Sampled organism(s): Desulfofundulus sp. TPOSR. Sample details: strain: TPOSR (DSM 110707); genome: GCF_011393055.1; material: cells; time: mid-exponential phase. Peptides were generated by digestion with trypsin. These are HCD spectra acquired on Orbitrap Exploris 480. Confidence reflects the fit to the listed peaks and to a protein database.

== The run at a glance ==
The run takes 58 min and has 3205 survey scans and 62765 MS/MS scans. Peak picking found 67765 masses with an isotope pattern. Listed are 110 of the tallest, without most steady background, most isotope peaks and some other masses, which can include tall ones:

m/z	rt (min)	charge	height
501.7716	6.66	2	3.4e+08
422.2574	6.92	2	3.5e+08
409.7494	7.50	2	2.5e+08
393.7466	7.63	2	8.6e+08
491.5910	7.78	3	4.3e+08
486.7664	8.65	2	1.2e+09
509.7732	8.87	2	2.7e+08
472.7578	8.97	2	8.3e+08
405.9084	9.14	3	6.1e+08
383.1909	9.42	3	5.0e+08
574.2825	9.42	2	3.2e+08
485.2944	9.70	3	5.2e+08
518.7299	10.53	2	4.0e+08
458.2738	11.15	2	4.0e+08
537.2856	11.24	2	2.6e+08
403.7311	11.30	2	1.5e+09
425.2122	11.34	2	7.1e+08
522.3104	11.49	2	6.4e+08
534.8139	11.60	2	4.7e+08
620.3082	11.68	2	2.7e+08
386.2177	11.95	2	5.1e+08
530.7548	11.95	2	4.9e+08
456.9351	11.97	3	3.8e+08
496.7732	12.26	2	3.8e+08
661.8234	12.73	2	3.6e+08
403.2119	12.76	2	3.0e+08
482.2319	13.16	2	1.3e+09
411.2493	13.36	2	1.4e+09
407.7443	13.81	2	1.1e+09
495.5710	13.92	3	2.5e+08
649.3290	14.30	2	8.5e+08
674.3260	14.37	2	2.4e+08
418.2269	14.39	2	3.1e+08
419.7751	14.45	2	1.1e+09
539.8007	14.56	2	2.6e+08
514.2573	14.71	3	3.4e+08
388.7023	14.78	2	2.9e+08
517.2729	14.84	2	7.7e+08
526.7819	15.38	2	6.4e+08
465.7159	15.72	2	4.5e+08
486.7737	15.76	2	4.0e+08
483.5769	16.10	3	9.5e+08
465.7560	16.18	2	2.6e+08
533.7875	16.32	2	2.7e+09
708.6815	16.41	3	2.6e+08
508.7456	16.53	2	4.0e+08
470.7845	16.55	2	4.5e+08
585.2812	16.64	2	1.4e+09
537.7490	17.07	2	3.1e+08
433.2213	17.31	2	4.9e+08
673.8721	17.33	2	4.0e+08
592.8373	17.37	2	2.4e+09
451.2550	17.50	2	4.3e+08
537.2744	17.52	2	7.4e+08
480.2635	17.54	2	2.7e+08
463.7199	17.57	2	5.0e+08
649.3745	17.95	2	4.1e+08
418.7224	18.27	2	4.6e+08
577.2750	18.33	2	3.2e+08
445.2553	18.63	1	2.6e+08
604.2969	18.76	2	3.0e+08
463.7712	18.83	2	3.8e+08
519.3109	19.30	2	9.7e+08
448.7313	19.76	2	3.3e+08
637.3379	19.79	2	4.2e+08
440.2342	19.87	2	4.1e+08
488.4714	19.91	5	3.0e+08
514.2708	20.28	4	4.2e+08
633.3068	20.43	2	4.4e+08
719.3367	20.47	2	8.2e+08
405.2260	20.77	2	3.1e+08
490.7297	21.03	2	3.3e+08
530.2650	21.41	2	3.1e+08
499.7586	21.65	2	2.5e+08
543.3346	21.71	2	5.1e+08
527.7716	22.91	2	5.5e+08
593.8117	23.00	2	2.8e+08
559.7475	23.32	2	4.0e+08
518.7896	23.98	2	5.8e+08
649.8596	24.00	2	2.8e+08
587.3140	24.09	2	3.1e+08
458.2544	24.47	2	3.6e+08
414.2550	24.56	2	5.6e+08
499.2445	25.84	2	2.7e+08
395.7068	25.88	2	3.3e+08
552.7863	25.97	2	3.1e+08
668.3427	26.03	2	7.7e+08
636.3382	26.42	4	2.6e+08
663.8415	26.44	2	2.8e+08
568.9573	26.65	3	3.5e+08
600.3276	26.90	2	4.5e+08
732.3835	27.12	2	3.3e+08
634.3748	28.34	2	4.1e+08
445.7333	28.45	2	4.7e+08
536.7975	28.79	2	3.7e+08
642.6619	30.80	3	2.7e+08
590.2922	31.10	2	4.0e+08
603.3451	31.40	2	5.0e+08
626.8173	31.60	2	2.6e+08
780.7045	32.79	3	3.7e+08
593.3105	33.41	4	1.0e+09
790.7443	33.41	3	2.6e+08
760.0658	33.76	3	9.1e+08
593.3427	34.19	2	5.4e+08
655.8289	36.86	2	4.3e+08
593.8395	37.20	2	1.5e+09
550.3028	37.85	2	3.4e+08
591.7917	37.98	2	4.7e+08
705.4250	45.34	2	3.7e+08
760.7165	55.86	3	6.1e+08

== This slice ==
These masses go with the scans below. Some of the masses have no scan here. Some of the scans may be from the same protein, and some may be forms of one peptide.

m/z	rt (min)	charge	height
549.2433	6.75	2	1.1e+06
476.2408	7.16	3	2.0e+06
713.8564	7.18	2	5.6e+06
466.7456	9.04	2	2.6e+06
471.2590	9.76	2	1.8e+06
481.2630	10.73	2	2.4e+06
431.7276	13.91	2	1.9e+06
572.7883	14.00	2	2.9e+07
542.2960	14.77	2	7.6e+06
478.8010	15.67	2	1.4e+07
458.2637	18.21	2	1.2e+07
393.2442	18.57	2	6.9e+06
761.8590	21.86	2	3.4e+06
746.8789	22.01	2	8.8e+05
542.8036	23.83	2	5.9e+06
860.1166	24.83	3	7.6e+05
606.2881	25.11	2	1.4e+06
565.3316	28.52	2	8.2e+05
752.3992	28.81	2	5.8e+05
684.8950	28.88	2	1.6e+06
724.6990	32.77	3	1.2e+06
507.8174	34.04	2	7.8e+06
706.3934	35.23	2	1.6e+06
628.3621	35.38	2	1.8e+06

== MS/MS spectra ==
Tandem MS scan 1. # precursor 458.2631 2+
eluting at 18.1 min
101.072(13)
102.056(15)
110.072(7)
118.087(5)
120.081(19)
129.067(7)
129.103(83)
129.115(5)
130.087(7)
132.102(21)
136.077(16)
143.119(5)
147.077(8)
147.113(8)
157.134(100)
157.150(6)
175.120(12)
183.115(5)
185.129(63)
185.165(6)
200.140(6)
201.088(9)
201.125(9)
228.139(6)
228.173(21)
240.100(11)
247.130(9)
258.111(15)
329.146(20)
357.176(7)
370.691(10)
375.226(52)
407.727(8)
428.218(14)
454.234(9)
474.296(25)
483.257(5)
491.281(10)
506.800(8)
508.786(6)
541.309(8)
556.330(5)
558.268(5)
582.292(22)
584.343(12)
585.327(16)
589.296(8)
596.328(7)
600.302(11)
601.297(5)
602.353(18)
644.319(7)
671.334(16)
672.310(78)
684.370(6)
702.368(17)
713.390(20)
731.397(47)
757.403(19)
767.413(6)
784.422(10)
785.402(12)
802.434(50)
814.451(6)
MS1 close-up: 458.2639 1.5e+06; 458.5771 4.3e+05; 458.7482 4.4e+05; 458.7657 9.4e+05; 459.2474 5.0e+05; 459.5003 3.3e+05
Annotated peaks:
| m/z | ion |
|---|---|
| 132.102 | y1 +L |
| 247.130 | y2 +D |
| 375.226 | y3 +K |
| 474.296 | y4 +V |
| 602.353 | y5 +Q |
| 731.397 | y6 +E |
| 802.434 | y7 +A |
| 185.129 | b2 +LA |
| 784.422 | b7 |
| 584.343 | y5-H2O |
| 585.327 | y5-NH3 |
| 713.390 | y6-H2O |
| 785.402 | y7-NH3 |
| 157.134 | a2 |
| 201.088 | int AE |
| 228.173 | int VK |
| 240.100 | int EQ-H2O |
| 258.111 | int EQ |
| 329.146 | int AEQ |
| 357.176 | int EQV |
| 428.218 | int AEQV |
| 101.072 | immonium Q |
| 102.056 | immonium E |
Sequences that fit:
1. LAEQVKDL [0.99]

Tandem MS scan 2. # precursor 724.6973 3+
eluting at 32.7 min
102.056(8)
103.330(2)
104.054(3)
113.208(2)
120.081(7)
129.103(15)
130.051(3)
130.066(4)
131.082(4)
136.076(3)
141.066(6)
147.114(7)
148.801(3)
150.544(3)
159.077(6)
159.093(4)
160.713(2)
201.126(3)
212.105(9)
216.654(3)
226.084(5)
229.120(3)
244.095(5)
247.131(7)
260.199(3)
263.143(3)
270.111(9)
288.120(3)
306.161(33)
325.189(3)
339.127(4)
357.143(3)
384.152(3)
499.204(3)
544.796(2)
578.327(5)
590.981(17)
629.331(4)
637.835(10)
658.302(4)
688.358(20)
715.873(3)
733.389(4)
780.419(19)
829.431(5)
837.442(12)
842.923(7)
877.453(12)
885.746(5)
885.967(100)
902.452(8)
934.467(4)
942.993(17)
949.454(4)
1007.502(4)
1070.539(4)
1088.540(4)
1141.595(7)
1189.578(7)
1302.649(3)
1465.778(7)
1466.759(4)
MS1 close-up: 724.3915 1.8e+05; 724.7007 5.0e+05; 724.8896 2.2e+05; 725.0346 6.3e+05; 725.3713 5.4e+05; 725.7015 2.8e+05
Annotated peaks:
| m/z | ion |
|---|---|
| 306.161 | y2 +MR |
| 544.796 | y9^2 |
| 637.835 | y11^2 +GE |
| 688.358 | y12^2 +T |
| 780.419 | y14^2 +LA |
| 837.442 | y15^2 +N |
| 885.967 | y16^2 +P |
| 942.993 | y17^2 +N |
| 1007.502 | y18^2 +E |
| 159.077 | b2 +GT |
| 288.120 | b3 +E |
| 829.431 | y7-NH3 |
| 877.453 | y16-NH3^2 |
| 934.467 | y17-NH3^2 |
| 141.066 | b2-H2O |
| 270.111 | b3-H2O |
| 384.152 | b4-H2O |
| 131.082 | a2 |
| 201.126 | int EV-CO |
| 212.105 | int NP |
| 226.084 | int EN-H2O |
| 229.120 | int EV |
| 244.095 | int EN |
| 325.189 | int PNL |
| 102.056 | immonium E |
| 104.054 | immonium M |
Sequences that fit:
1. GTENPNLATGEIEVVARDMR [0.90]

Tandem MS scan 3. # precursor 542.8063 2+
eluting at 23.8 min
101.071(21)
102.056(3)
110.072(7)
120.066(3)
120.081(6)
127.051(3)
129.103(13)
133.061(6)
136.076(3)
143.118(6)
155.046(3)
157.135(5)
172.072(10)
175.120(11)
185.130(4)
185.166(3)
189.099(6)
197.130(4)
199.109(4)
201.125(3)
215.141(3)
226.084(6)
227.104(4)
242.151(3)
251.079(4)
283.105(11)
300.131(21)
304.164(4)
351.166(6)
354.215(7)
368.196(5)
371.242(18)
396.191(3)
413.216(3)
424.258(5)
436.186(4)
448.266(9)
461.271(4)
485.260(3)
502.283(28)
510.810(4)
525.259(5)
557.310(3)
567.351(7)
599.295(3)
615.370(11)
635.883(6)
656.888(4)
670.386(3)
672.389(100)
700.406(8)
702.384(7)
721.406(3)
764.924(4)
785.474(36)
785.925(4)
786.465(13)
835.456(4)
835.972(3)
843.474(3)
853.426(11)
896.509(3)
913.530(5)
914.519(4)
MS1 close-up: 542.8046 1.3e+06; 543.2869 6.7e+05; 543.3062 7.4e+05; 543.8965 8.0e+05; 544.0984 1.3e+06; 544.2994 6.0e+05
Annotated peaks:
| m/z | ion |
|---|---|
| 175.120 | y1 +R |
| 371.242 | y3 +PV |
| 502.283 | y4 +M |
| 615.370 | y5 +I |
| 672.389 | y6 +G |
| 785.474 | y7 +L |
| 913.530 | y8 +Q |
| 172.072 | b2 +GN |
| 300.131 | b3 +Q |
| 413.216 | b4 +L |
| 354.215 | y3-NH3 |
| 485.260 | y4-NH3 |
| 896.509 | y8-NH3 |
| 155.046 | b2-NH3 |
| 283.105 | b3-NH3 |
| 396.191 | b4-NH3 |
| 197.130 | int PV |
| 242.151 | int QL |
| 101.071 | immonium Q |
Sequences that fit:
1. GNQLGIMPVR [0.90]

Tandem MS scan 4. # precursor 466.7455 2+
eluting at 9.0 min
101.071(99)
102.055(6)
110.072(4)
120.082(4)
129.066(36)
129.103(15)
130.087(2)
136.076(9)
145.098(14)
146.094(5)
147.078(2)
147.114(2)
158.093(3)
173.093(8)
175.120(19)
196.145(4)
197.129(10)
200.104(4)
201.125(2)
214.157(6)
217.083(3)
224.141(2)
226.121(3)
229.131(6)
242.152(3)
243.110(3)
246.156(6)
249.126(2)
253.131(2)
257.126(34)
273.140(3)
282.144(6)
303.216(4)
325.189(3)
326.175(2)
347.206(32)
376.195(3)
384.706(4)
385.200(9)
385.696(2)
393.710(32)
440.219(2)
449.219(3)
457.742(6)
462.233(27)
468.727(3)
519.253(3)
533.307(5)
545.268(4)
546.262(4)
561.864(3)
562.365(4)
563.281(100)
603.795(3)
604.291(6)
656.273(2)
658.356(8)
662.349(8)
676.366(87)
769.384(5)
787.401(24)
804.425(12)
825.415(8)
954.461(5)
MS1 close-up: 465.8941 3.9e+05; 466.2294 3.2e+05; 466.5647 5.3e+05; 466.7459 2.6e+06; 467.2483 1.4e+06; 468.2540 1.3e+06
Annotated peaks:
| m/z | ion |
|---|---|
| 175.120 | y1 +R |
| 246.156 | y2 +A |
| 347.206 | y3 +T |
| 462.233 | y4 +D |
| 563.281 | y5 +T |
| 282.144 | y5^2 |
| 676.366 | y6 +L |
| 804.425 | y7 +Q |
| 129.066 | b2 +GA |
| 257.126 | b3 +Q |
| 158.093 | y1-NH3 |
| 545.268 | y5-H2O |
| 273.140 | y5-H2O^2 |
| 658.356 | y6-H2O |
| 787.401 | y7-NH3 |
| 393.710 | y7-H2O^2 |
| 101.071 | a2 |
| 229.131 | a3 |
| 457.742 | prec-H2O^2 |
| 145.098 | int TA-CO |
| 173.093 | int TA |
| 200.104 | int AQ |
| 214.157 | int QL-CO |
| 217.083 | int TD |
| 242.152 | int QL |
Sequences that fit:
1. GAQLTDTAR [0.99]

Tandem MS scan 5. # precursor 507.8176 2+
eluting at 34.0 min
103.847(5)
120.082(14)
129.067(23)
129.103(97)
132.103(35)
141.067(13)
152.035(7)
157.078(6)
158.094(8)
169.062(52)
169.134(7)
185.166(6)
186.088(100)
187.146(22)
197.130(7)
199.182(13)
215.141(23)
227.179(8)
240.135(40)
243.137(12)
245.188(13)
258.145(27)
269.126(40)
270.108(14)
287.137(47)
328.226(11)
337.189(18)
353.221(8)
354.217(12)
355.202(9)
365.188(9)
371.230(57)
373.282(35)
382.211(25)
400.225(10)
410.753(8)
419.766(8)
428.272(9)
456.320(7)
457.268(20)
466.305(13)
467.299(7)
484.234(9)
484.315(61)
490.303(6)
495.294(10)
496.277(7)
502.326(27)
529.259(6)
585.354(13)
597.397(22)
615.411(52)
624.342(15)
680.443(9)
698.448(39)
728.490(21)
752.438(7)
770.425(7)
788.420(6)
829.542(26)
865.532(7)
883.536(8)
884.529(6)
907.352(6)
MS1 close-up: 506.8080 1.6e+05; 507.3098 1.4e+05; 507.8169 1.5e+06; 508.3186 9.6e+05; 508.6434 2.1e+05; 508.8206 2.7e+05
Annotated peaks:
| m/z | ion |
|---|---|
| 132.103 | y1 +L |
| 245.188 | y2 +I |
| 373.282 | y3 +K |
| 502.326 | y4 +E |
| 615.411 | y5 +I |
| 728.490 | y6 +I |
| 829.542 | y7 +T |
| 186.088 | b2 +GQ |
| 287.137 | b3 +T |
| 400.225 | b4 +I |
| 883.536 | b8 |
| 484.315 | y4-H2O |
| 597.397 | y5-H2O |
| 169.062 | b2-NH3 |
| 269.126 | b3-H2O |
| 270.108 | b3-NH3 |
| 382.211 | b4-H2O |
| 495.294 | b5-H2O |
| 496.277 | b5-NH3 |
| 624.342 | b6-H2O |
| 752.438 | b7-H2O |
| 865.532 | b8-H2O |
| 158.094 | a2 |
| 187.146 | int TI-CO |
| 197.130 | int TI-H2O |
| 215.141 | int TI |
| 240.135 | int EK-H2O |
| 243.137 | int IE |
| 258.145 | int EK |
| 328.226 | int TII |
| 353.221 | int IEK-H2O |
| 371.230 | int IEK |
| 457.268 | int TIIE |
Sequences that fit:
1. GQTIIEKIL [0.99]

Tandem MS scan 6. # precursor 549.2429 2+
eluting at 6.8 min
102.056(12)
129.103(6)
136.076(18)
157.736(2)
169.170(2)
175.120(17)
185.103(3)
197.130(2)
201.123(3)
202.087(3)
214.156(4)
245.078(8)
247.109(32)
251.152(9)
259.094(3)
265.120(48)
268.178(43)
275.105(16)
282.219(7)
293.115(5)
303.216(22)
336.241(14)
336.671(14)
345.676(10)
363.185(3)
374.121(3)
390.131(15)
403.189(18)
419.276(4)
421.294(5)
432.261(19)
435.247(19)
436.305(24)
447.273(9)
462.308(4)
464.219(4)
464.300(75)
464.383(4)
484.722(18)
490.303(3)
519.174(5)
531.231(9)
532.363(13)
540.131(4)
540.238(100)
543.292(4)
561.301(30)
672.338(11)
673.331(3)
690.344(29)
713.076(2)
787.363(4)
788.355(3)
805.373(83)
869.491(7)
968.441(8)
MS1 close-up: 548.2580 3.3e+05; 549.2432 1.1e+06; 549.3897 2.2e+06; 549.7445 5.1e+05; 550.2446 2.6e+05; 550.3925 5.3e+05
Annotated peaks:
| m/z | ion |
|---|---|
| 175.120 | y1 +R |
| 303.216 | y2 +K |
| 432.261 | y3 +E |
| 561.301 | y4 +E |
| 690.344 | y5 +E |
| 345.676 | y5^2 |
| 805.373 | y6 +D |
| 403.189 | y6^2 |
| 968.441 | y7 +Y |
| 484.722 | y7^2 |
| 293.115 | b2 +EY |
| 543.292 | y4-H2O |
| 672.338 | y5-H2O |
| 336.671 | y5-H2O^2 |
| 787.363 | y6-H2O |
| 788.355 | y6-NH3 |
| 275.105 | b2-H2O |
| 390.131 | b3-H2O |
| 519.174 | b4-H2O |
| 102.056 | a1 |
| 265.120 | a2 |
| 540.238 | prec-H2O^2 |
| 245.078 | int DE |
| 259.094 | int EE |
| 374.121 | int DEE |
| 136.076 | immonium Y |
Sequences that fit:
1. EYDEEEKR [0.99]

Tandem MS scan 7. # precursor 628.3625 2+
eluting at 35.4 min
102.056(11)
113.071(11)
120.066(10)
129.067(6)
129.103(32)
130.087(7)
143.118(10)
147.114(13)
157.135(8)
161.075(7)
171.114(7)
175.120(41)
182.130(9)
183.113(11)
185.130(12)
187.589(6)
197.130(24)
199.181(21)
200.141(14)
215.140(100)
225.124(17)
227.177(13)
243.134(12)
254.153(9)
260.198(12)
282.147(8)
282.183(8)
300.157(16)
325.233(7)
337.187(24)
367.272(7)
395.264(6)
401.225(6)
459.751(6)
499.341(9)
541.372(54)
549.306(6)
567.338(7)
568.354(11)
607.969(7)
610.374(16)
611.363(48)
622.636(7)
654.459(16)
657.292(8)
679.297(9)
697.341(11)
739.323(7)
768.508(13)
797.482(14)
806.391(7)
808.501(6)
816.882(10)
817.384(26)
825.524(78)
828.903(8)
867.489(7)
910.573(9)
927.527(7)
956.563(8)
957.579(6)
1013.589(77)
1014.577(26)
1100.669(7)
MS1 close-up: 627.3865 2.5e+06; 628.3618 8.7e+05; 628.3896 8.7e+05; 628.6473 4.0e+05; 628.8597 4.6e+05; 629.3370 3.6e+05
Annotated peaks:
| m/z | ion |
|---|---|
| 147.114 | y1 +K |
| 260.198 | y2 +I |
| 541.372 | y5 +PAL |
| 654.459 | y6 +L |
| 768.508 | y7 +N |
| 825.524 | y8 +G |
| 956.563 | y9 +M |
| 1013.589 | y10 +G |
| 243.134 | b2 +EI |
| 300.157 | b3 +G |
| 129.103 | y1-H2O |
| 130.087 | y1-NH3 |
| 808.501 | y8-NH3 |
| 225.124 | b2-H2O |
| 282.147 | b3-H2O |
| 697.341 | b7-H2O |
| 102.056 | a1 |
| 215.140 | a2 |
| 143.118 | int IG-CO |
| 157.135 | int AL-CO |
| 171.114 | int IG |
| 185.130 | int AL |
| 199.181 | int LI-CO |
| 227.177 | int LI |
| 282.183 | int LPA |
| 395.264 | int LPAL |
Sequences that fit:
1. EIGMGNLPALIK [0.99]

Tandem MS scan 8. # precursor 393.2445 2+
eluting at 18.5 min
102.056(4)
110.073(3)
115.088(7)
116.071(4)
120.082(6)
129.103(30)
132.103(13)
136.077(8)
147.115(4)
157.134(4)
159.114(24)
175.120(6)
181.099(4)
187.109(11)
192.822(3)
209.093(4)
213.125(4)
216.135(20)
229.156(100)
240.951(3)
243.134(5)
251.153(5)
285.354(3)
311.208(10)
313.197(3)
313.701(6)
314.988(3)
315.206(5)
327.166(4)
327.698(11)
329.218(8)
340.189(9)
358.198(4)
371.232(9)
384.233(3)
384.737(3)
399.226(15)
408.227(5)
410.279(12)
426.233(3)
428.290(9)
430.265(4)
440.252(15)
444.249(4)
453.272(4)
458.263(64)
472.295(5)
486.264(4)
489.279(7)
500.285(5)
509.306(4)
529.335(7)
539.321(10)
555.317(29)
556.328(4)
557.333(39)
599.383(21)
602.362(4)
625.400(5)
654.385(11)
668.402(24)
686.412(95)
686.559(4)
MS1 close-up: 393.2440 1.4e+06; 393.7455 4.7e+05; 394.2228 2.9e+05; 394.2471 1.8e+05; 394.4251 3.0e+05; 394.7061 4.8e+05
Annotated peaks:
| m/z | ion |
|---|---|
| 132.103 | y1 +L |
| 229.156 | y2 +P |
| 358.198 | y3 +E |
| 599.383 | y5 +KL |
| 686.412 | y6 +S |
| 187.109 | b2 +VS |
| 315.206 | b3 +K |
| 428.290 | b4 +L |
| 557.333 | b5 +E |
| 654.385 | b6 +P |
| 327.698 | b6^2 |
| 340.189 | y3-H2O |
| 453.272 | y4-H2O |
| 668.402 | y6-H2O |
| 410.279 | b4-H2O |
| 539.321 | b5-H2O |
| 159.114 | a2 |
| 529.335 | a5 |
| 384.233 | prec-H2O^2 |
| 384.737 | prec-NH3^2 |
| 216.135 | int SK |
| 243.134 | int LE |
| 311.208 | int SKL-H2O |
| 329.218 | int SKL |
| 371.232 | int KLE |
| 458.263 | int SKLE |
| 102.056 | immonium E |
Sequences that fit:
1. VSKLEPL [0.99]

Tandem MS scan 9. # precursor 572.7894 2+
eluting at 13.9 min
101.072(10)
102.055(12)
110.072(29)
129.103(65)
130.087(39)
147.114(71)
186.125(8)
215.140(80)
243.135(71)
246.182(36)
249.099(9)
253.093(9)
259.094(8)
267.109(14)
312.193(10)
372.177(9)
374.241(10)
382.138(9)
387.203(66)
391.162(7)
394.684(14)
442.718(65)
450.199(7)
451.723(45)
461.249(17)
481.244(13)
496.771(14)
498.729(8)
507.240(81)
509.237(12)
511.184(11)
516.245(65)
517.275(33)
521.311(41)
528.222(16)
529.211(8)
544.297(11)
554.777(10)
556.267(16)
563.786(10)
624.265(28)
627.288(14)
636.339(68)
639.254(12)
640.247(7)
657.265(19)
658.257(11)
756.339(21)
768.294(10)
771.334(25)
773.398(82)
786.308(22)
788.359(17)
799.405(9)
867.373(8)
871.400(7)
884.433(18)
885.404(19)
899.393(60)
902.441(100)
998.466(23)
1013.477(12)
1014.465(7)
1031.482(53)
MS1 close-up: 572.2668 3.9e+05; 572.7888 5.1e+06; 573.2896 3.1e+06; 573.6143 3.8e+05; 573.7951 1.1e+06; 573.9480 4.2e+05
Annotated peaks:
| m/z | ion |
|---|---|
| 147.114 | y1 +K |
| 246.182 | y2 +V |
| 374.241 | y3 +Q |
| 521.311 | y4 +F |
| 636.339 | y5 +D |
| 773.398 | y6 +H |
| 387.203 | y6^2 |
| 902.441 | y7 +E |
| 451.723 | y7^2 |
| 1031.482 | y8 +E |
| 516.245 | y8^2 |
| 243.135 | b2 +IE |
| 372.177 | b3 +E |
| 509.237 | b4 +H |
| 624.265 | b5 +D |
| 771.334 | b6 +F |
| 899.393 | b7 +Q |
| 450.199 | b7^2 |
| 998.466 | b8 +V |
| 129.103 | y1-H2O |
| 130.087 | y1-NH3 |
| 884.433 | y7-H2O |
| 442.718 | y7-H2O^2 |
| 1013.477 | y8-H2O |
| 1014.465 | y8-NH3 |
| 507.240 | y8-H2O^2 |
| 215.140 | a2 |
| 481.244 | a4 |
| 871.400 | a7 |
| 563.786 | prec-H2O^2 |
| 249.099 | int EH-H2O |
| 253.093 | int HD |
| 259.094 | int EE |
| 267.109 | int EH |
| 382.138 | int EHD |
| 391.162 | int DFQ |
| 511.184 | int EEHD |
| 528.222 | int HDFQ |
| 101.072 | immonium Q |
| 102.055 | immonium E |
| 110.072 | immonium H |
Sequences that fit:
1. IEEHDFQVK [0.99]

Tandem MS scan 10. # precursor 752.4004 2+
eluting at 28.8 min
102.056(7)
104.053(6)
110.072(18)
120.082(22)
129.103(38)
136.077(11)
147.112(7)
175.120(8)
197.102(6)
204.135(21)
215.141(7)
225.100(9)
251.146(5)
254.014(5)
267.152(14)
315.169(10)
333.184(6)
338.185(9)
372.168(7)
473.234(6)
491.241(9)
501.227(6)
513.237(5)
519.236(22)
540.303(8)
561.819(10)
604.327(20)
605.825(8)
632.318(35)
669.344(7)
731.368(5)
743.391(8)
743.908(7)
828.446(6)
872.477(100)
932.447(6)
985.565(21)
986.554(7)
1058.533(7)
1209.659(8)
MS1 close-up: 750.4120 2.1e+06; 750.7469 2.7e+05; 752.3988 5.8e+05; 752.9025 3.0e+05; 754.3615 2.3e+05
Annotated peaks:
| m/z | ion |
|---|---|
| 147.112 | y1 +K |
| 204.135 | y2 +G |
| 333.184 | y3 +E |
| 872.477 | y8 |
| 985.565 | y9 +L |
| 561.819 | y10^2 +H |
| 1209.659 | y11 +S |
| 519.236 | b4 |
| 632.318 | b5 +L |
| 828.446 | b7 +PV |
| 1058.533 | b9 +TE |
| 129.103 | y1-H2O |
| 315.169 | y3-H2O |
| 501.227 | b4-H2O |
| 267.152 | a2 |
| 491.241 | a4 |
| 604.327 | a5 |
| 743.391 | prec-H2O^2 |
| 197.102 | int SH-CO |
| 225.100 | int SH |
| 338.185 | int SHL |
| 372.168 | int FSH |
| 540.303 | int PVTEL |
| 102.056 | immonium E |
| 110.072 | immonium H |
| 120.082 | immonium F |
Sequences that fit:
1. FFSHLPVTELEGK [0.99]

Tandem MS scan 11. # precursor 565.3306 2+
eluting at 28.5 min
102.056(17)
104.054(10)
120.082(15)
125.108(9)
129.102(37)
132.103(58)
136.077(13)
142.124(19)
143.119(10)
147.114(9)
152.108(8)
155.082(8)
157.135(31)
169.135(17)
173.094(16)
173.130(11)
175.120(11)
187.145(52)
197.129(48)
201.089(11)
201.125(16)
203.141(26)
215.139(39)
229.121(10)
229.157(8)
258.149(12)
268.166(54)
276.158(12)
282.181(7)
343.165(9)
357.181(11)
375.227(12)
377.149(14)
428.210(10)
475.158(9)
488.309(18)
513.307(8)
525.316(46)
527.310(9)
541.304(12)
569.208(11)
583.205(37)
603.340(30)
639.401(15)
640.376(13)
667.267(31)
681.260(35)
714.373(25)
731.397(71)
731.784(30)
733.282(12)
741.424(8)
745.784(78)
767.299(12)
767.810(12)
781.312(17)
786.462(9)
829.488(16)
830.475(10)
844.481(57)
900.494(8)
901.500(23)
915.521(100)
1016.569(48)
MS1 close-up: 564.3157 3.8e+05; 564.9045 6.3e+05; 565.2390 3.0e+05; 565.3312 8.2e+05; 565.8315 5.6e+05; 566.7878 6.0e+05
Annotated peaks:
| m/z | ion |
|---|---|
| 147.114 | y1 +K |
| 276.158 | y2 +E |
| 375.227 | y3 +V |
| 488.309 | y4 +L |
| 603.340 | y5 +D |
| 731.397 | y6 +Q |
| 844.481 | y7 +I |
| 915.521 | y8 +A |
| 1016.569 | y9 +T |
| 215.139 | b2 +LT |
| 129.102 | y1-H2O |
| 258.149 | y2-H2O |
| 714.373 | y6-NH3 |
| 197.129 | b2-H2O |
| 268.166 | b3-H2O |
| 187.145 | a2 |
| 155.082 | int TA-H2O |
| 173.094 | int TA |
| 201.125 | int DL-CO |
| 229.121 | int DL |
| 357.181 | int IQD |
| 102.056 | immonium E |
Sequences that fit:
1. LTAIQDLVEK [0.99]

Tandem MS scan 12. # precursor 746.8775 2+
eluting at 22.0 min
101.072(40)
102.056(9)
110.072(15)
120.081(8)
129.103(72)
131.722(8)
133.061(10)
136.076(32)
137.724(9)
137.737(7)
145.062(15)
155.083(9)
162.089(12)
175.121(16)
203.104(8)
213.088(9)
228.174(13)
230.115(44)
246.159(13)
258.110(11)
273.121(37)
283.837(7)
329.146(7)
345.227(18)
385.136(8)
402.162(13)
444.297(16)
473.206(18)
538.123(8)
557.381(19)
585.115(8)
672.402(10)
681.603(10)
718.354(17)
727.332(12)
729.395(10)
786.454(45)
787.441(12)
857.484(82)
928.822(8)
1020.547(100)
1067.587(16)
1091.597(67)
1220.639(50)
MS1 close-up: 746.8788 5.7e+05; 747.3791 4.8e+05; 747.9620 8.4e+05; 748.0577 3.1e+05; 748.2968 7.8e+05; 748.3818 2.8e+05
Annotated peaks:
| m/z | ion |
|---|---|
| 175.121 | y1 +R |
| 246.159 | y2 +A |
| 345.227 | y3 +V |
| 444.297 | y4 +V |
| 557.381 | y5 +I |
| 672.402 | y6 +D |
| 786.454 | y7 +N |
| 857.484 | y8 +A |
| 1020.547 | y9 +Y |
| 1091.597 | y10 +A |
| 1220.639 | y11 +E |
| 145.062 | b2 +SG |
| 273.121 | b3 +Q |
| 402.162 | b4 +E |
| 473.206 | b5 +A |
| 385.136 | b4-NH3 |
| 230.115 | int QE-CO |
| 258.110 | int QE |
| 329.146 | int QEA |
| 101.072 | immonium Q |
| 102.056 | immonium E |
| 136.076 | immonium Y |
Sequences that fit:
1. SGQEAYANDIVVAR [0.99]

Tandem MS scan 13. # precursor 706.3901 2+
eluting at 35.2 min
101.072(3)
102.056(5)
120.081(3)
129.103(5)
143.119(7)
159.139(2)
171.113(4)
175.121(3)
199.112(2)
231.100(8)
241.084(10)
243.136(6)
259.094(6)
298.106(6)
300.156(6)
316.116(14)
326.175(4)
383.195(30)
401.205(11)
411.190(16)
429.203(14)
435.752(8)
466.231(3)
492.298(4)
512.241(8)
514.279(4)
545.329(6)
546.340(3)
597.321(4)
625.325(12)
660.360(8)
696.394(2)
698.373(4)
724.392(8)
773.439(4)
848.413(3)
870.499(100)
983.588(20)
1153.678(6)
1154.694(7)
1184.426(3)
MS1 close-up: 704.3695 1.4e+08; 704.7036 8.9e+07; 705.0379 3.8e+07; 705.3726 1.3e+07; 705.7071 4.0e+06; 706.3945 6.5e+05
Annotated peaks:
| m/z | ion |
|---|---|
| 545.329 | y5 |
| 660.360 | y6 +D |
| 773.439 | y7 +L |
| 870.499 | y8 +P |
| 435.752 | y8^2 |
| 983.588 | y9 +L |
| 492.298 | y9^2 |
| 1153.678 | y11 +GL |
| 259.094 | b2 +EE |
| 316.116 | b3 +G |
| 429.203 | b4 +L |
| 129.103 | y1-H2O |
| 241.084 | b2-H2O |
| 298.106 | b3-H2O |
| 411.190 | b4-H2O |
| 102.056 | a1 |
| 231.100 | a2 |
| 401.205 | a4 |
| 143.119 | int GL-CO |
| 171.113 | int GL |
| 243.136 | int EL |
| 300.156 | int EGL |
| 326.175 | int PLD |
| 383.195 | int PLDG |
| 512.241 | int PLDGE |
| 625.325 | int PLDGEL |
Sequences that fit:
1. EEGLLPLDGELVK [0.99]

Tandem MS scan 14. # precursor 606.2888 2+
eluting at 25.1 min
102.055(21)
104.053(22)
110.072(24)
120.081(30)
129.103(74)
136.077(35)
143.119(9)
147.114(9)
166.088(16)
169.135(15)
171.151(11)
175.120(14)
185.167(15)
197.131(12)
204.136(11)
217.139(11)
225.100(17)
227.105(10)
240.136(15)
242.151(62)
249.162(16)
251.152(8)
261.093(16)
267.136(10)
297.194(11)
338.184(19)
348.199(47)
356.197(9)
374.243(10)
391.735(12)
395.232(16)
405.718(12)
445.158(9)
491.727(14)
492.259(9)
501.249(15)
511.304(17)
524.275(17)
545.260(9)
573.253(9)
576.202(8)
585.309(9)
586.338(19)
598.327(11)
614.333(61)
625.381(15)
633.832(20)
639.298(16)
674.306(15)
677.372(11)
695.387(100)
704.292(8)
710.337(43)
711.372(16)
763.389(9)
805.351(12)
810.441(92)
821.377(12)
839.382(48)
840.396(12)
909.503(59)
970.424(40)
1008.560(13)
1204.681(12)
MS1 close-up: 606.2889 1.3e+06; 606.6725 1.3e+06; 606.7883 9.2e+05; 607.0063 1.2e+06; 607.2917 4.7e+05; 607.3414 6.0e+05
Annotated peaks:
| m/z | ion |
|---|---|
| 166.088 | y1 +F |
| 267.136 | y2 +T |
| 395.232 | y3 +K |
| 524.275 | y4 +E |
| 639.298 | y5 +D |
| 710.337 | y6 +A |
| 839.382 | y7 +E |
| 970.424 | y8 +M |
| 242.151 | b3 +AGI |
| 821.377 | y7-H2O |
| 445.158 | int EADE |
| 102.055 | immonium E |
| 104.053 | immonium M |
| 120.081 | immonium F |
Sequences that fit:
1. AGIMEADEKTF [0.99]

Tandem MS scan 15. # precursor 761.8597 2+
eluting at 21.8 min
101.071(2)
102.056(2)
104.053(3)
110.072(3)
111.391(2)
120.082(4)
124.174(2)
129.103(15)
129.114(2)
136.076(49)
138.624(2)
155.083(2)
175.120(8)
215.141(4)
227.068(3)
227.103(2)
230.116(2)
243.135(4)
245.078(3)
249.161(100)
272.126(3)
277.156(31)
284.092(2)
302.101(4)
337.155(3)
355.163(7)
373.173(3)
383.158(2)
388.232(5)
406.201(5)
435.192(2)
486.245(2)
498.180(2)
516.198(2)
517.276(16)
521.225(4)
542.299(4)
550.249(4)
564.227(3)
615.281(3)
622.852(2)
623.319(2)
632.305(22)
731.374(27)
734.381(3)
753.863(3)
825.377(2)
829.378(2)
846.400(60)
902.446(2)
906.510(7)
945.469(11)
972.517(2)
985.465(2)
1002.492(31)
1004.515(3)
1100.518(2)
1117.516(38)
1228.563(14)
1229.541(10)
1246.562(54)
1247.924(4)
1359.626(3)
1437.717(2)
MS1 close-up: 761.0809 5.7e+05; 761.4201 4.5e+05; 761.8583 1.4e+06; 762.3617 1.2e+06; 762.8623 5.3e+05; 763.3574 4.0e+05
Annotated peaks:
| m/z | ion |
|---|---|
| 175.120 | y1 +R |
| 388.232 | y3 +NV |
| 517.276 | y4 +E |
| 632.305 | y5 +D |
| 731.374 | y6 +V |
| 846.400 | y7 +D |
| 945.469 | y8 +V |
| 1002.492 | y9 +G |
| 1117.516 | y10 +D |
| 1246.562 | y11 +E |
| 277.156 | b2 +YI |
| 406.201 | b3 +E |
| 521.225 | b4 +D |
| 615.281 | y5-NH3 |
| 829.378 | y7-NH3 |
| 985.465 | y9-NH3 |
| 1228.563 | y11-H2O |
| 1229.541 | y11-NH3 |
| 249.161 | a2 |
| 215.141 | int IE-CO |
| 227.068 | int ED-H2O |
| 243.135 | int IE |
| 245.078 | int ED |
| 272.126 | int DGV |
| 284.092 | int EDG-H2O |
| 302.101 | int EDG |
| 102.056 | immonium E |
| 129.114 | immonium R |
| 136.076 | immonium Y |
Sequences that fit:
1. YIEDGVDVDENVR [0.99]

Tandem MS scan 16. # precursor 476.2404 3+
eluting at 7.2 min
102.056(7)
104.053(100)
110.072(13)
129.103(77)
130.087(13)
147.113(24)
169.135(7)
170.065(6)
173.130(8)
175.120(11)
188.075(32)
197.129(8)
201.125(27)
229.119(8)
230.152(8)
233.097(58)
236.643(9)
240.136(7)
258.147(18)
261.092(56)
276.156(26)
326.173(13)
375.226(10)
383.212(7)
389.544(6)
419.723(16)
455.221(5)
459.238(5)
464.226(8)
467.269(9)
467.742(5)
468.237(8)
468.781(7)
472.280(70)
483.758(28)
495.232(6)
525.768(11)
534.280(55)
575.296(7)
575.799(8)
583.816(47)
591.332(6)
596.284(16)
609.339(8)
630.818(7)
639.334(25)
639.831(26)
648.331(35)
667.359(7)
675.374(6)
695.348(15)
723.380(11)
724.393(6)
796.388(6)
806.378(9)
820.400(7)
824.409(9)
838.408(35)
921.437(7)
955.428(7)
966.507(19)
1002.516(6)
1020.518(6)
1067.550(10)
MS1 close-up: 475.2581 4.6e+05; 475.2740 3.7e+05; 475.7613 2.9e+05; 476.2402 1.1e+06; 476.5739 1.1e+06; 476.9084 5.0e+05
Annotated peaks:
| m/z | ion |
|---|---|
| 147.113 | y1 +K |
| 276.156 | y2 +E |
| 375.226 | y3 +V |
| 472.280 | y4 +P |
| 236.643 | y4^2 |
| 609.339 | y5 +H |
| 723.380 | y6 +N |
| 838.408 | y7 +D |
| 966.507 | y8 +K |
| 483.758 | y8^2 |
| 1067.550 | y9 +T |
| 534.280 | y9^2 |
| 583.816 | y10^2 +V |
| 389.544 | y10^3 |
| 648.331 | y11^2 +E |
| 261.092 | b2 +ME |
| 955.428 | b8 |
| 129.103 | y1-H2O |
| 130.087 | y1-NH3 |
| 258.147 | y2-H2O |
| 591.332 | y5-H2O |
| 820.400 | y7-H2O |
| 525.768 | y9-NH3^2 |
| 575.296 | y10-NH3^2 |
| 639.334 | y11-H2O^2 |
| 639.831 | y11-NH3^2 |
| 233.097 | a2 |
| 169.135 | int PV-CO |
| 173.130 | int VT-CO |
| 197.129 | int PV |
| 201.125 | int VT |
| 229.119 | int EV |
| 230.152 | int TK |
| 326.173 | int PVE |
| 495.232 | int KDNH |
| 102.056 | immonium E |
| 104.053 | immonium M |
| 110.072 | immonium H |
| 575.799 | y10-NH3^2 isotope |
Sequences that fit:
1. MEVTKDNHPVEK [0.99]

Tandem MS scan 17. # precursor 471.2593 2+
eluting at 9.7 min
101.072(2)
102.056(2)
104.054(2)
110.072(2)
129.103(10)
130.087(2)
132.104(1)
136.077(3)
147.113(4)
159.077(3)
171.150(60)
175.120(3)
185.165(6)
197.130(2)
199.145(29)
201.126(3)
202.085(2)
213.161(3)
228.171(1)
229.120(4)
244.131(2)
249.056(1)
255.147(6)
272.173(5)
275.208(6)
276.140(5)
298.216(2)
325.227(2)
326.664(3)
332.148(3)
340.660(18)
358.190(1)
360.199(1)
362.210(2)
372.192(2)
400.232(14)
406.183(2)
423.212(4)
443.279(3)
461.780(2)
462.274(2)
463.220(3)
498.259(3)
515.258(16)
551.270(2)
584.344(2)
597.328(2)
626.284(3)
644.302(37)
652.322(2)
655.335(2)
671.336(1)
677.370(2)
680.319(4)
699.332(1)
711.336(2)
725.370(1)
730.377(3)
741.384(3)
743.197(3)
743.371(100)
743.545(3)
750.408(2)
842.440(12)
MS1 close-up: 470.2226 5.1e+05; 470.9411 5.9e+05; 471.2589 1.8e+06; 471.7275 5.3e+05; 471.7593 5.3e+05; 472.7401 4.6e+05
Annotated peaks:
| m/z | ion |
|---|---|
| 175.120 | y1 +R |
| 272.173 | y2 +P |
| 400.232 | y3 +Q |
| 515.258 | y4 +D |
| 644.302 | y5 +E |
| 743.371 | y6 +V |
| 372.192 | y6^2 |
| 842.440 | y7 +V |
| 199.145 | b2 +VV |
| 298.216 | b3 +V |
| 255.147 | y2-NH3 |
| 171.150 | a2 |
| 201.126 | int VE-CO |
| 229.120 | int VE |
| 101.072 | immonium Q |
| 102.056 | immonium E |
Sequences that fit:
1. VVVEDQPR [0.99]

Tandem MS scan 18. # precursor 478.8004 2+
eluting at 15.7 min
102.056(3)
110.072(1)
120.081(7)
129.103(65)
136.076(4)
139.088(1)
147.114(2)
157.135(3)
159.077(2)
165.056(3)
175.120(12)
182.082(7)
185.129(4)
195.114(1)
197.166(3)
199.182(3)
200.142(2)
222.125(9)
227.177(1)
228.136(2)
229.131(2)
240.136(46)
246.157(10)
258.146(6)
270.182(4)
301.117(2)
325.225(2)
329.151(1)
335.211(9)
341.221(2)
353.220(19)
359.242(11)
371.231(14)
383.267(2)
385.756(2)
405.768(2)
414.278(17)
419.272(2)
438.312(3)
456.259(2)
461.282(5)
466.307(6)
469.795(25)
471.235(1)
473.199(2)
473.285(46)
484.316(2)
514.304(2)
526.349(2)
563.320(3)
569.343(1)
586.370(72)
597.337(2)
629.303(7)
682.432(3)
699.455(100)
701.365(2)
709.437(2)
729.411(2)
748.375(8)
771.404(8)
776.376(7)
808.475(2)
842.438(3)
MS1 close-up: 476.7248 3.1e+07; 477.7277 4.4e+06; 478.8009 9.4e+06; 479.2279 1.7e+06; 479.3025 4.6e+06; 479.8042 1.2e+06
Annotated peaks:
| m/z | ion |
|---|---|
| 175.120 | y1 +R |
| 246.157 | y2 +A |
| 359.242 | y3 +I |
| 473.285 | y4 +N |
| 586.370 | y5 +L |
| 699.455 | y6 +L |
| 414.278 | y7^2 +K |
| 258.146 | b2 +EK |
| 371.231 | b3 +L |
| 484.316 | b4 +L |
| 229.131 | y2-NH3 |
| 456.259 | y4-NH3 |
| 569.343 | y5-NH3 |
| 682.432 | y6-NH3 |
| 405.768 | y7-NH3^2 |
| 240.136 | b2-H2O |
| 353.220 | b3-H2O |
| 466.307 | b4-H2O |
| 102.056 | a1 |
| 469.795 | prec-H2O^2 |
| 157.135 | int IA-CO |
| 185.129 | int IA |
| 199.182 | int LL-CO |
| 200.142 | int LN-CO |
| 227.177 | int LL |
| 228.136 | int LN |
| 341.221 | int LLN |
Sequences that fit:
1. EKLLNIAR [0.99]

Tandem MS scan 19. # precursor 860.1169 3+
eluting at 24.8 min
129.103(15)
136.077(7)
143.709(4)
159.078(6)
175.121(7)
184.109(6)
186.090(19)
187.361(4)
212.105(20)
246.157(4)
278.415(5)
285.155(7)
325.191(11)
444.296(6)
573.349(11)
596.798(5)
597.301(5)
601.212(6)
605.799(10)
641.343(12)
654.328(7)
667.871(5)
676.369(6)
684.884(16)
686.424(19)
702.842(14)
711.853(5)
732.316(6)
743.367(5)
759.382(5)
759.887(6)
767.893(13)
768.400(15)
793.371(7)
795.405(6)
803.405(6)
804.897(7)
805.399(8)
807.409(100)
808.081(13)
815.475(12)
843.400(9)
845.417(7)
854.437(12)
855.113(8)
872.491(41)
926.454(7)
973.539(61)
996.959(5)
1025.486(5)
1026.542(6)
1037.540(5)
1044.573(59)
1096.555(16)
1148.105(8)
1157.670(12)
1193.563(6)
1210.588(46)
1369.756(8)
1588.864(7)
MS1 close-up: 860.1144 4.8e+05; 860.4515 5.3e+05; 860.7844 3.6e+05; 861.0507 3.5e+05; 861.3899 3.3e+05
Annotated peaks:
| m/z | ion |
|---|---|
| 175.121 | y1 +R |
| 246.157 | y2 +A |
| 444.296 | y4 +VV |
| 573.349 | y5 +E |
| 686.424 | y6 +I |
| 815.475 | y7 +E |
| 872.491 | y8 +G |
| 973.539 | y9 +T |
| 1044.573 | y10 +A |
| 1157.670 | y11 +L |
| 684.884 | y13^2 +PN |
| 186.090 | b2 +GQ |
| 285.155 | b3 +V |
| 641.343 | b6 +EAR |
| 1096.555 | b11 |
| 1210.588 | b12 +N |
| 605.799 | b12^2 |
| 654.328 | b13^2 +P |
| 767.893 | b15^2 +NL |
| 803.405 | b16^2 +A |
| 676.369 | y13-NH3^2 |
| 1193.563 | b12-NH3 |
| 596.798 | b12-H2O^2 |
| 702.842 | b14-NH3^2 |
| 759.382 | b15-NH3^2 |
| 845.417 | b17-NH3^2 |
| 854.437 | prec-NH3^3 |
| 159.078 | int GT |
| 184.109 | int NP-CO |
| 212.105 | int NP |
| 325.191 | int PNL |
| 597.301 | b12-H2O^2 isotope |
| 759.887 | b15-NH3^2 isotope |
| 768.400 | b15^2 isotope |
Sequences that fit:
1. GQVEARPAGTENPNLATGEIEVVAR [0.99]

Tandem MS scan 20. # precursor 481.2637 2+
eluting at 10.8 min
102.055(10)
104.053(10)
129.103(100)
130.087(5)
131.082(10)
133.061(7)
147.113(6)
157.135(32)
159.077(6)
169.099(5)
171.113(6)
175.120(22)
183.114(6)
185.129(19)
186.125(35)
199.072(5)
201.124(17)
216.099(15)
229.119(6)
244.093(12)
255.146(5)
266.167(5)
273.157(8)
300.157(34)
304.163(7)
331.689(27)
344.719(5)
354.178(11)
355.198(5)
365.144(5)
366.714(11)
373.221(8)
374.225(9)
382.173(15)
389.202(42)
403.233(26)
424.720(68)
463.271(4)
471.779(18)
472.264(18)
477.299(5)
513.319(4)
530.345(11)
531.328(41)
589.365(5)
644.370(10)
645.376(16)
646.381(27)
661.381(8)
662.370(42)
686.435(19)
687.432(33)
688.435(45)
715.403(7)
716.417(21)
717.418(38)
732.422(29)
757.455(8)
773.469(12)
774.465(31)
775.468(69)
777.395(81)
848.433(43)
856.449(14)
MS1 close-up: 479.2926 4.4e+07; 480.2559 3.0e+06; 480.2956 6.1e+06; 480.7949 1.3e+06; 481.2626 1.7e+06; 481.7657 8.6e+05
Annotated peaks:
| m/z | ion |
|---|---|
| 175.120 | y1 +R |
| 304.163 | y2 +E |
| 403.233 | y3 +V |
| 531.328 | y4 +K |
| 266.167 | y4^2 |
| 662.370 | y5 +M |
| 331.689 | y5^2 |
| 777.395 | y6 +D |
| 389.202 | y6^2 |
| 848.433 | y7 +A |
| 424.720 | y7^2 |
| 185.129 | b2 +LA |
| 300.157 | b3 +D |
| 513.319 | y4-H2O |
| 157.135 | a2 |
| 201.124 | int VE-CO |
| 229.119 | int VE |
| 102.055 | immonium E |
| 104.053 | immonium M |
Sequences that fit:
1. LADMKVER [0.99]

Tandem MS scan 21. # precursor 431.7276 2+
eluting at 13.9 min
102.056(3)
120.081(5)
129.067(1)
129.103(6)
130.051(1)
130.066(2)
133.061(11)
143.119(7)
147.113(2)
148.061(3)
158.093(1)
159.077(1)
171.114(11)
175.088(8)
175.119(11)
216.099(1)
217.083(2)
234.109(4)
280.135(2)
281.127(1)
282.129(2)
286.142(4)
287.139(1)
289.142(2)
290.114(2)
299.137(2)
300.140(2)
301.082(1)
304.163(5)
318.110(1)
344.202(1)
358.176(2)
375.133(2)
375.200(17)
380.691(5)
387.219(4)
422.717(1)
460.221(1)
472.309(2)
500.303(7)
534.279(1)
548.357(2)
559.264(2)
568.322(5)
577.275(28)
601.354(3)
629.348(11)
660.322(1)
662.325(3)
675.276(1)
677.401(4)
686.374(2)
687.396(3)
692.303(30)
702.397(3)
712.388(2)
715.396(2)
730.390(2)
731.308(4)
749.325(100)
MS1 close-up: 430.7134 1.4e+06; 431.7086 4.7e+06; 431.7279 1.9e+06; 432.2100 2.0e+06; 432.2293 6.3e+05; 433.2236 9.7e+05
Annotated peaks:
| m/z | ion |
|---|---|
| 148.061 | y1 +E |
| 159.077 | b2 +TG |
| 568.322 | b6 |
| 715.396 | b7 +F |
| 130.051 | y1-H2O |
| 686.374 | y6-H2O |
| 687.396 | a7 |
| 422.717 | prec-H2O^2 |
| 102.056 | immonium E |
| 120.081 | immonium F |
Sequences that fit:
1. TGRPVGFE [0.30]

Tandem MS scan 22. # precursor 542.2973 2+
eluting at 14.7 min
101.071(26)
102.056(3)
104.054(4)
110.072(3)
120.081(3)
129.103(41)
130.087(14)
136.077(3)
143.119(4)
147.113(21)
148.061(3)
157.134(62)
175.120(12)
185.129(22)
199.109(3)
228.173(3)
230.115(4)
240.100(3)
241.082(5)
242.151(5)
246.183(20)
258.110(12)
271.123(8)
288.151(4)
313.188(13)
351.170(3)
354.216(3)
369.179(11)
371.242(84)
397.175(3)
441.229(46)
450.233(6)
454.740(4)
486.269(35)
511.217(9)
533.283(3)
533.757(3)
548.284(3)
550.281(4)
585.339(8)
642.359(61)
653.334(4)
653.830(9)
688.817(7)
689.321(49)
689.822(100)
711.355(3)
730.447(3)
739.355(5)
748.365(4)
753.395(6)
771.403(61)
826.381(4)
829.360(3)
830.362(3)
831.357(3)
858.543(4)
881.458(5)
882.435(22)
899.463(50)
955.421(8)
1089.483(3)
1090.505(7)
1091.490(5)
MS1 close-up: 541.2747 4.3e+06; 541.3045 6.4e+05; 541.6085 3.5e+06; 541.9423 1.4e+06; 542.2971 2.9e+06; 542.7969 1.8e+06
Annotated peaks:
| m/z | ion |
|---|---|
| 175.120 | y1 +R |
| 371.242 | y3 +PV |
| 486.269 | y4 +D |
| 585.339 | y5 +V |
| 642.359 | y6 +G |
| 771.403 | y7 +E |
| 899.463 | y8 +Q |
| 450.233 | y8^2 |
| 185.129 | b2 +AI |
| 313.188 | b3 +Q |
| 354.216 | y3-NH3 |
| 753.395 | y7-H2O |
| 881.458 | y8-H2O |
| 882.435 | y8-NH3 |
| 441.229 | y8-H2O^2 |
| 157.134 | a2 |
| 230.115 | int QE-CO |
| 240.100 | int QE-H2O |
| 242.151 | int IQ |
| 258.110 | int QE |
| 369.179 | int GVDP |
| 101.071 | immonium Q |
| 102.056 | immonium E |
Sequences that fit:
1. AIQEGVDPVR [0.99]

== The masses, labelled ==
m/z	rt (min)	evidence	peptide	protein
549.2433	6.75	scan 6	EYDEEEKR	aspS
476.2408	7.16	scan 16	MEVTKDNHPVEK	nuoB
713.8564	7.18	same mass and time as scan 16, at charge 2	MEVTKDNHPVEK	nuoB
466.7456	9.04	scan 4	GAQLTDTAR	rpsP
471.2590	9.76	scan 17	VVVEDQPR	HD domain-containing protein (A0A1M6AKL9)
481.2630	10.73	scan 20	LADMKVER	ade
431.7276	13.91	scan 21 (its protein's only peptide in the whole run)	TGRPVGFE (only a guess)	Ubiquinone/menaquinone biosynthesis C-methylase UbiE (A0A1M6M6S9), if the peptide is right (rests on one peptide)
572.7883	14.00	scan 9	IEEHDFQVK	infC
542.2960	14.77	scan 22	AIQEGVDPVR	ade
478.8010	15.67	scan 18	EKLLNIAR	nuoB
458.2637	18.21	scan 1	LAEQVKDL	infC
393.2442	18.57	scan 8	VSKLEPL	FAD-dependent oxidoreductase (A0A6N7ITI2)
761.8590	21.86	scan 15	YIEDGVDVDENVR	aspS
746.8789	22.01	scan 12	SGQEAYANDIVVAR	leuC
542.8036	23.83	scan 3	GNQLGIMPVR	infC
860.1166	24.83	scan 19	GQVEARPAGTENPNLATGEIEVVAR	aspS
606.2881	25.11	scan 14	AGIMEADEKTF	leuC
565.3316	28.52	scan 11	LTAIQDLVEK	Uncharacterized conserved protein YloU, alkaline shock protein (Asp23) family (A0A1M6GLQ6)
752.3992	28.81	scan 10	FFSHLPVTELEGK	mqnA
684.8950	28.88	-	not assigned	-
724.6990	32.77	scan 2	GTENPNLATGEIEVVARDMR	aspS
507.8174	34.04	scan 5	GQTIIEKIL	leuC
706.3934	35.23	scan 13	EEGLLPLDGELVK	mqnA
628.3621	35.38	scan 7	EIGMGNLPALIK	mqnA

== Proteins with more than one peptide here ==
- Scans 1, 3 and 9: 3 peptides of Translation initiation factor IF-3 (infC, A0A1M6F777, Desulfofundulus thermosubterraneus). These scans cover residues 37-46, 108-116 and 154-161 of its 204 residues.
- Scans 2, 6, 15 and 19: 4 peptides of Aspartate--tRNA(Asp/Asn) ligase (aspS, A0A1M6IE55, Desulfofundulus thermosubterraneus). These scans cover residues 82-109, 120-132 and 443-450 of its 599 residues.
- Scans 5, 12 and 14: 3 peptides of 3-isopropylmalate dehydratase large subunit (leuC, A0A1M6ISZ5, Desulfofundulus thermosubterraneus). These scans cover residues 2-10, 14-27 and 222-232 of its 418 residues.
- Scans 7, 10 and 13: 3 peptides of Chorismate dehydratase (mqnA, A0A1M6J657, Desulfofundulus thermosubterraneus). These scans cover residues 22-34, 85-97 and 212-223 of its 284 residues.
- Scans 16 and 18: 2 peptides of NADH-quinone oxidoreductase subunit B (nuoB, A0A1M6KVK7, Desulfofundulus thermosubterraneus). These scans cover residues 1-12 and 33-40 of its 179 residues.
- Scans 20 and 22: 2 peptides of Adenine deaminase (ade, A0A1M6IH43, Desulfofundulus thermosubterraneus). These scans cover residues 308-317 and 353-360 of its 601 residues.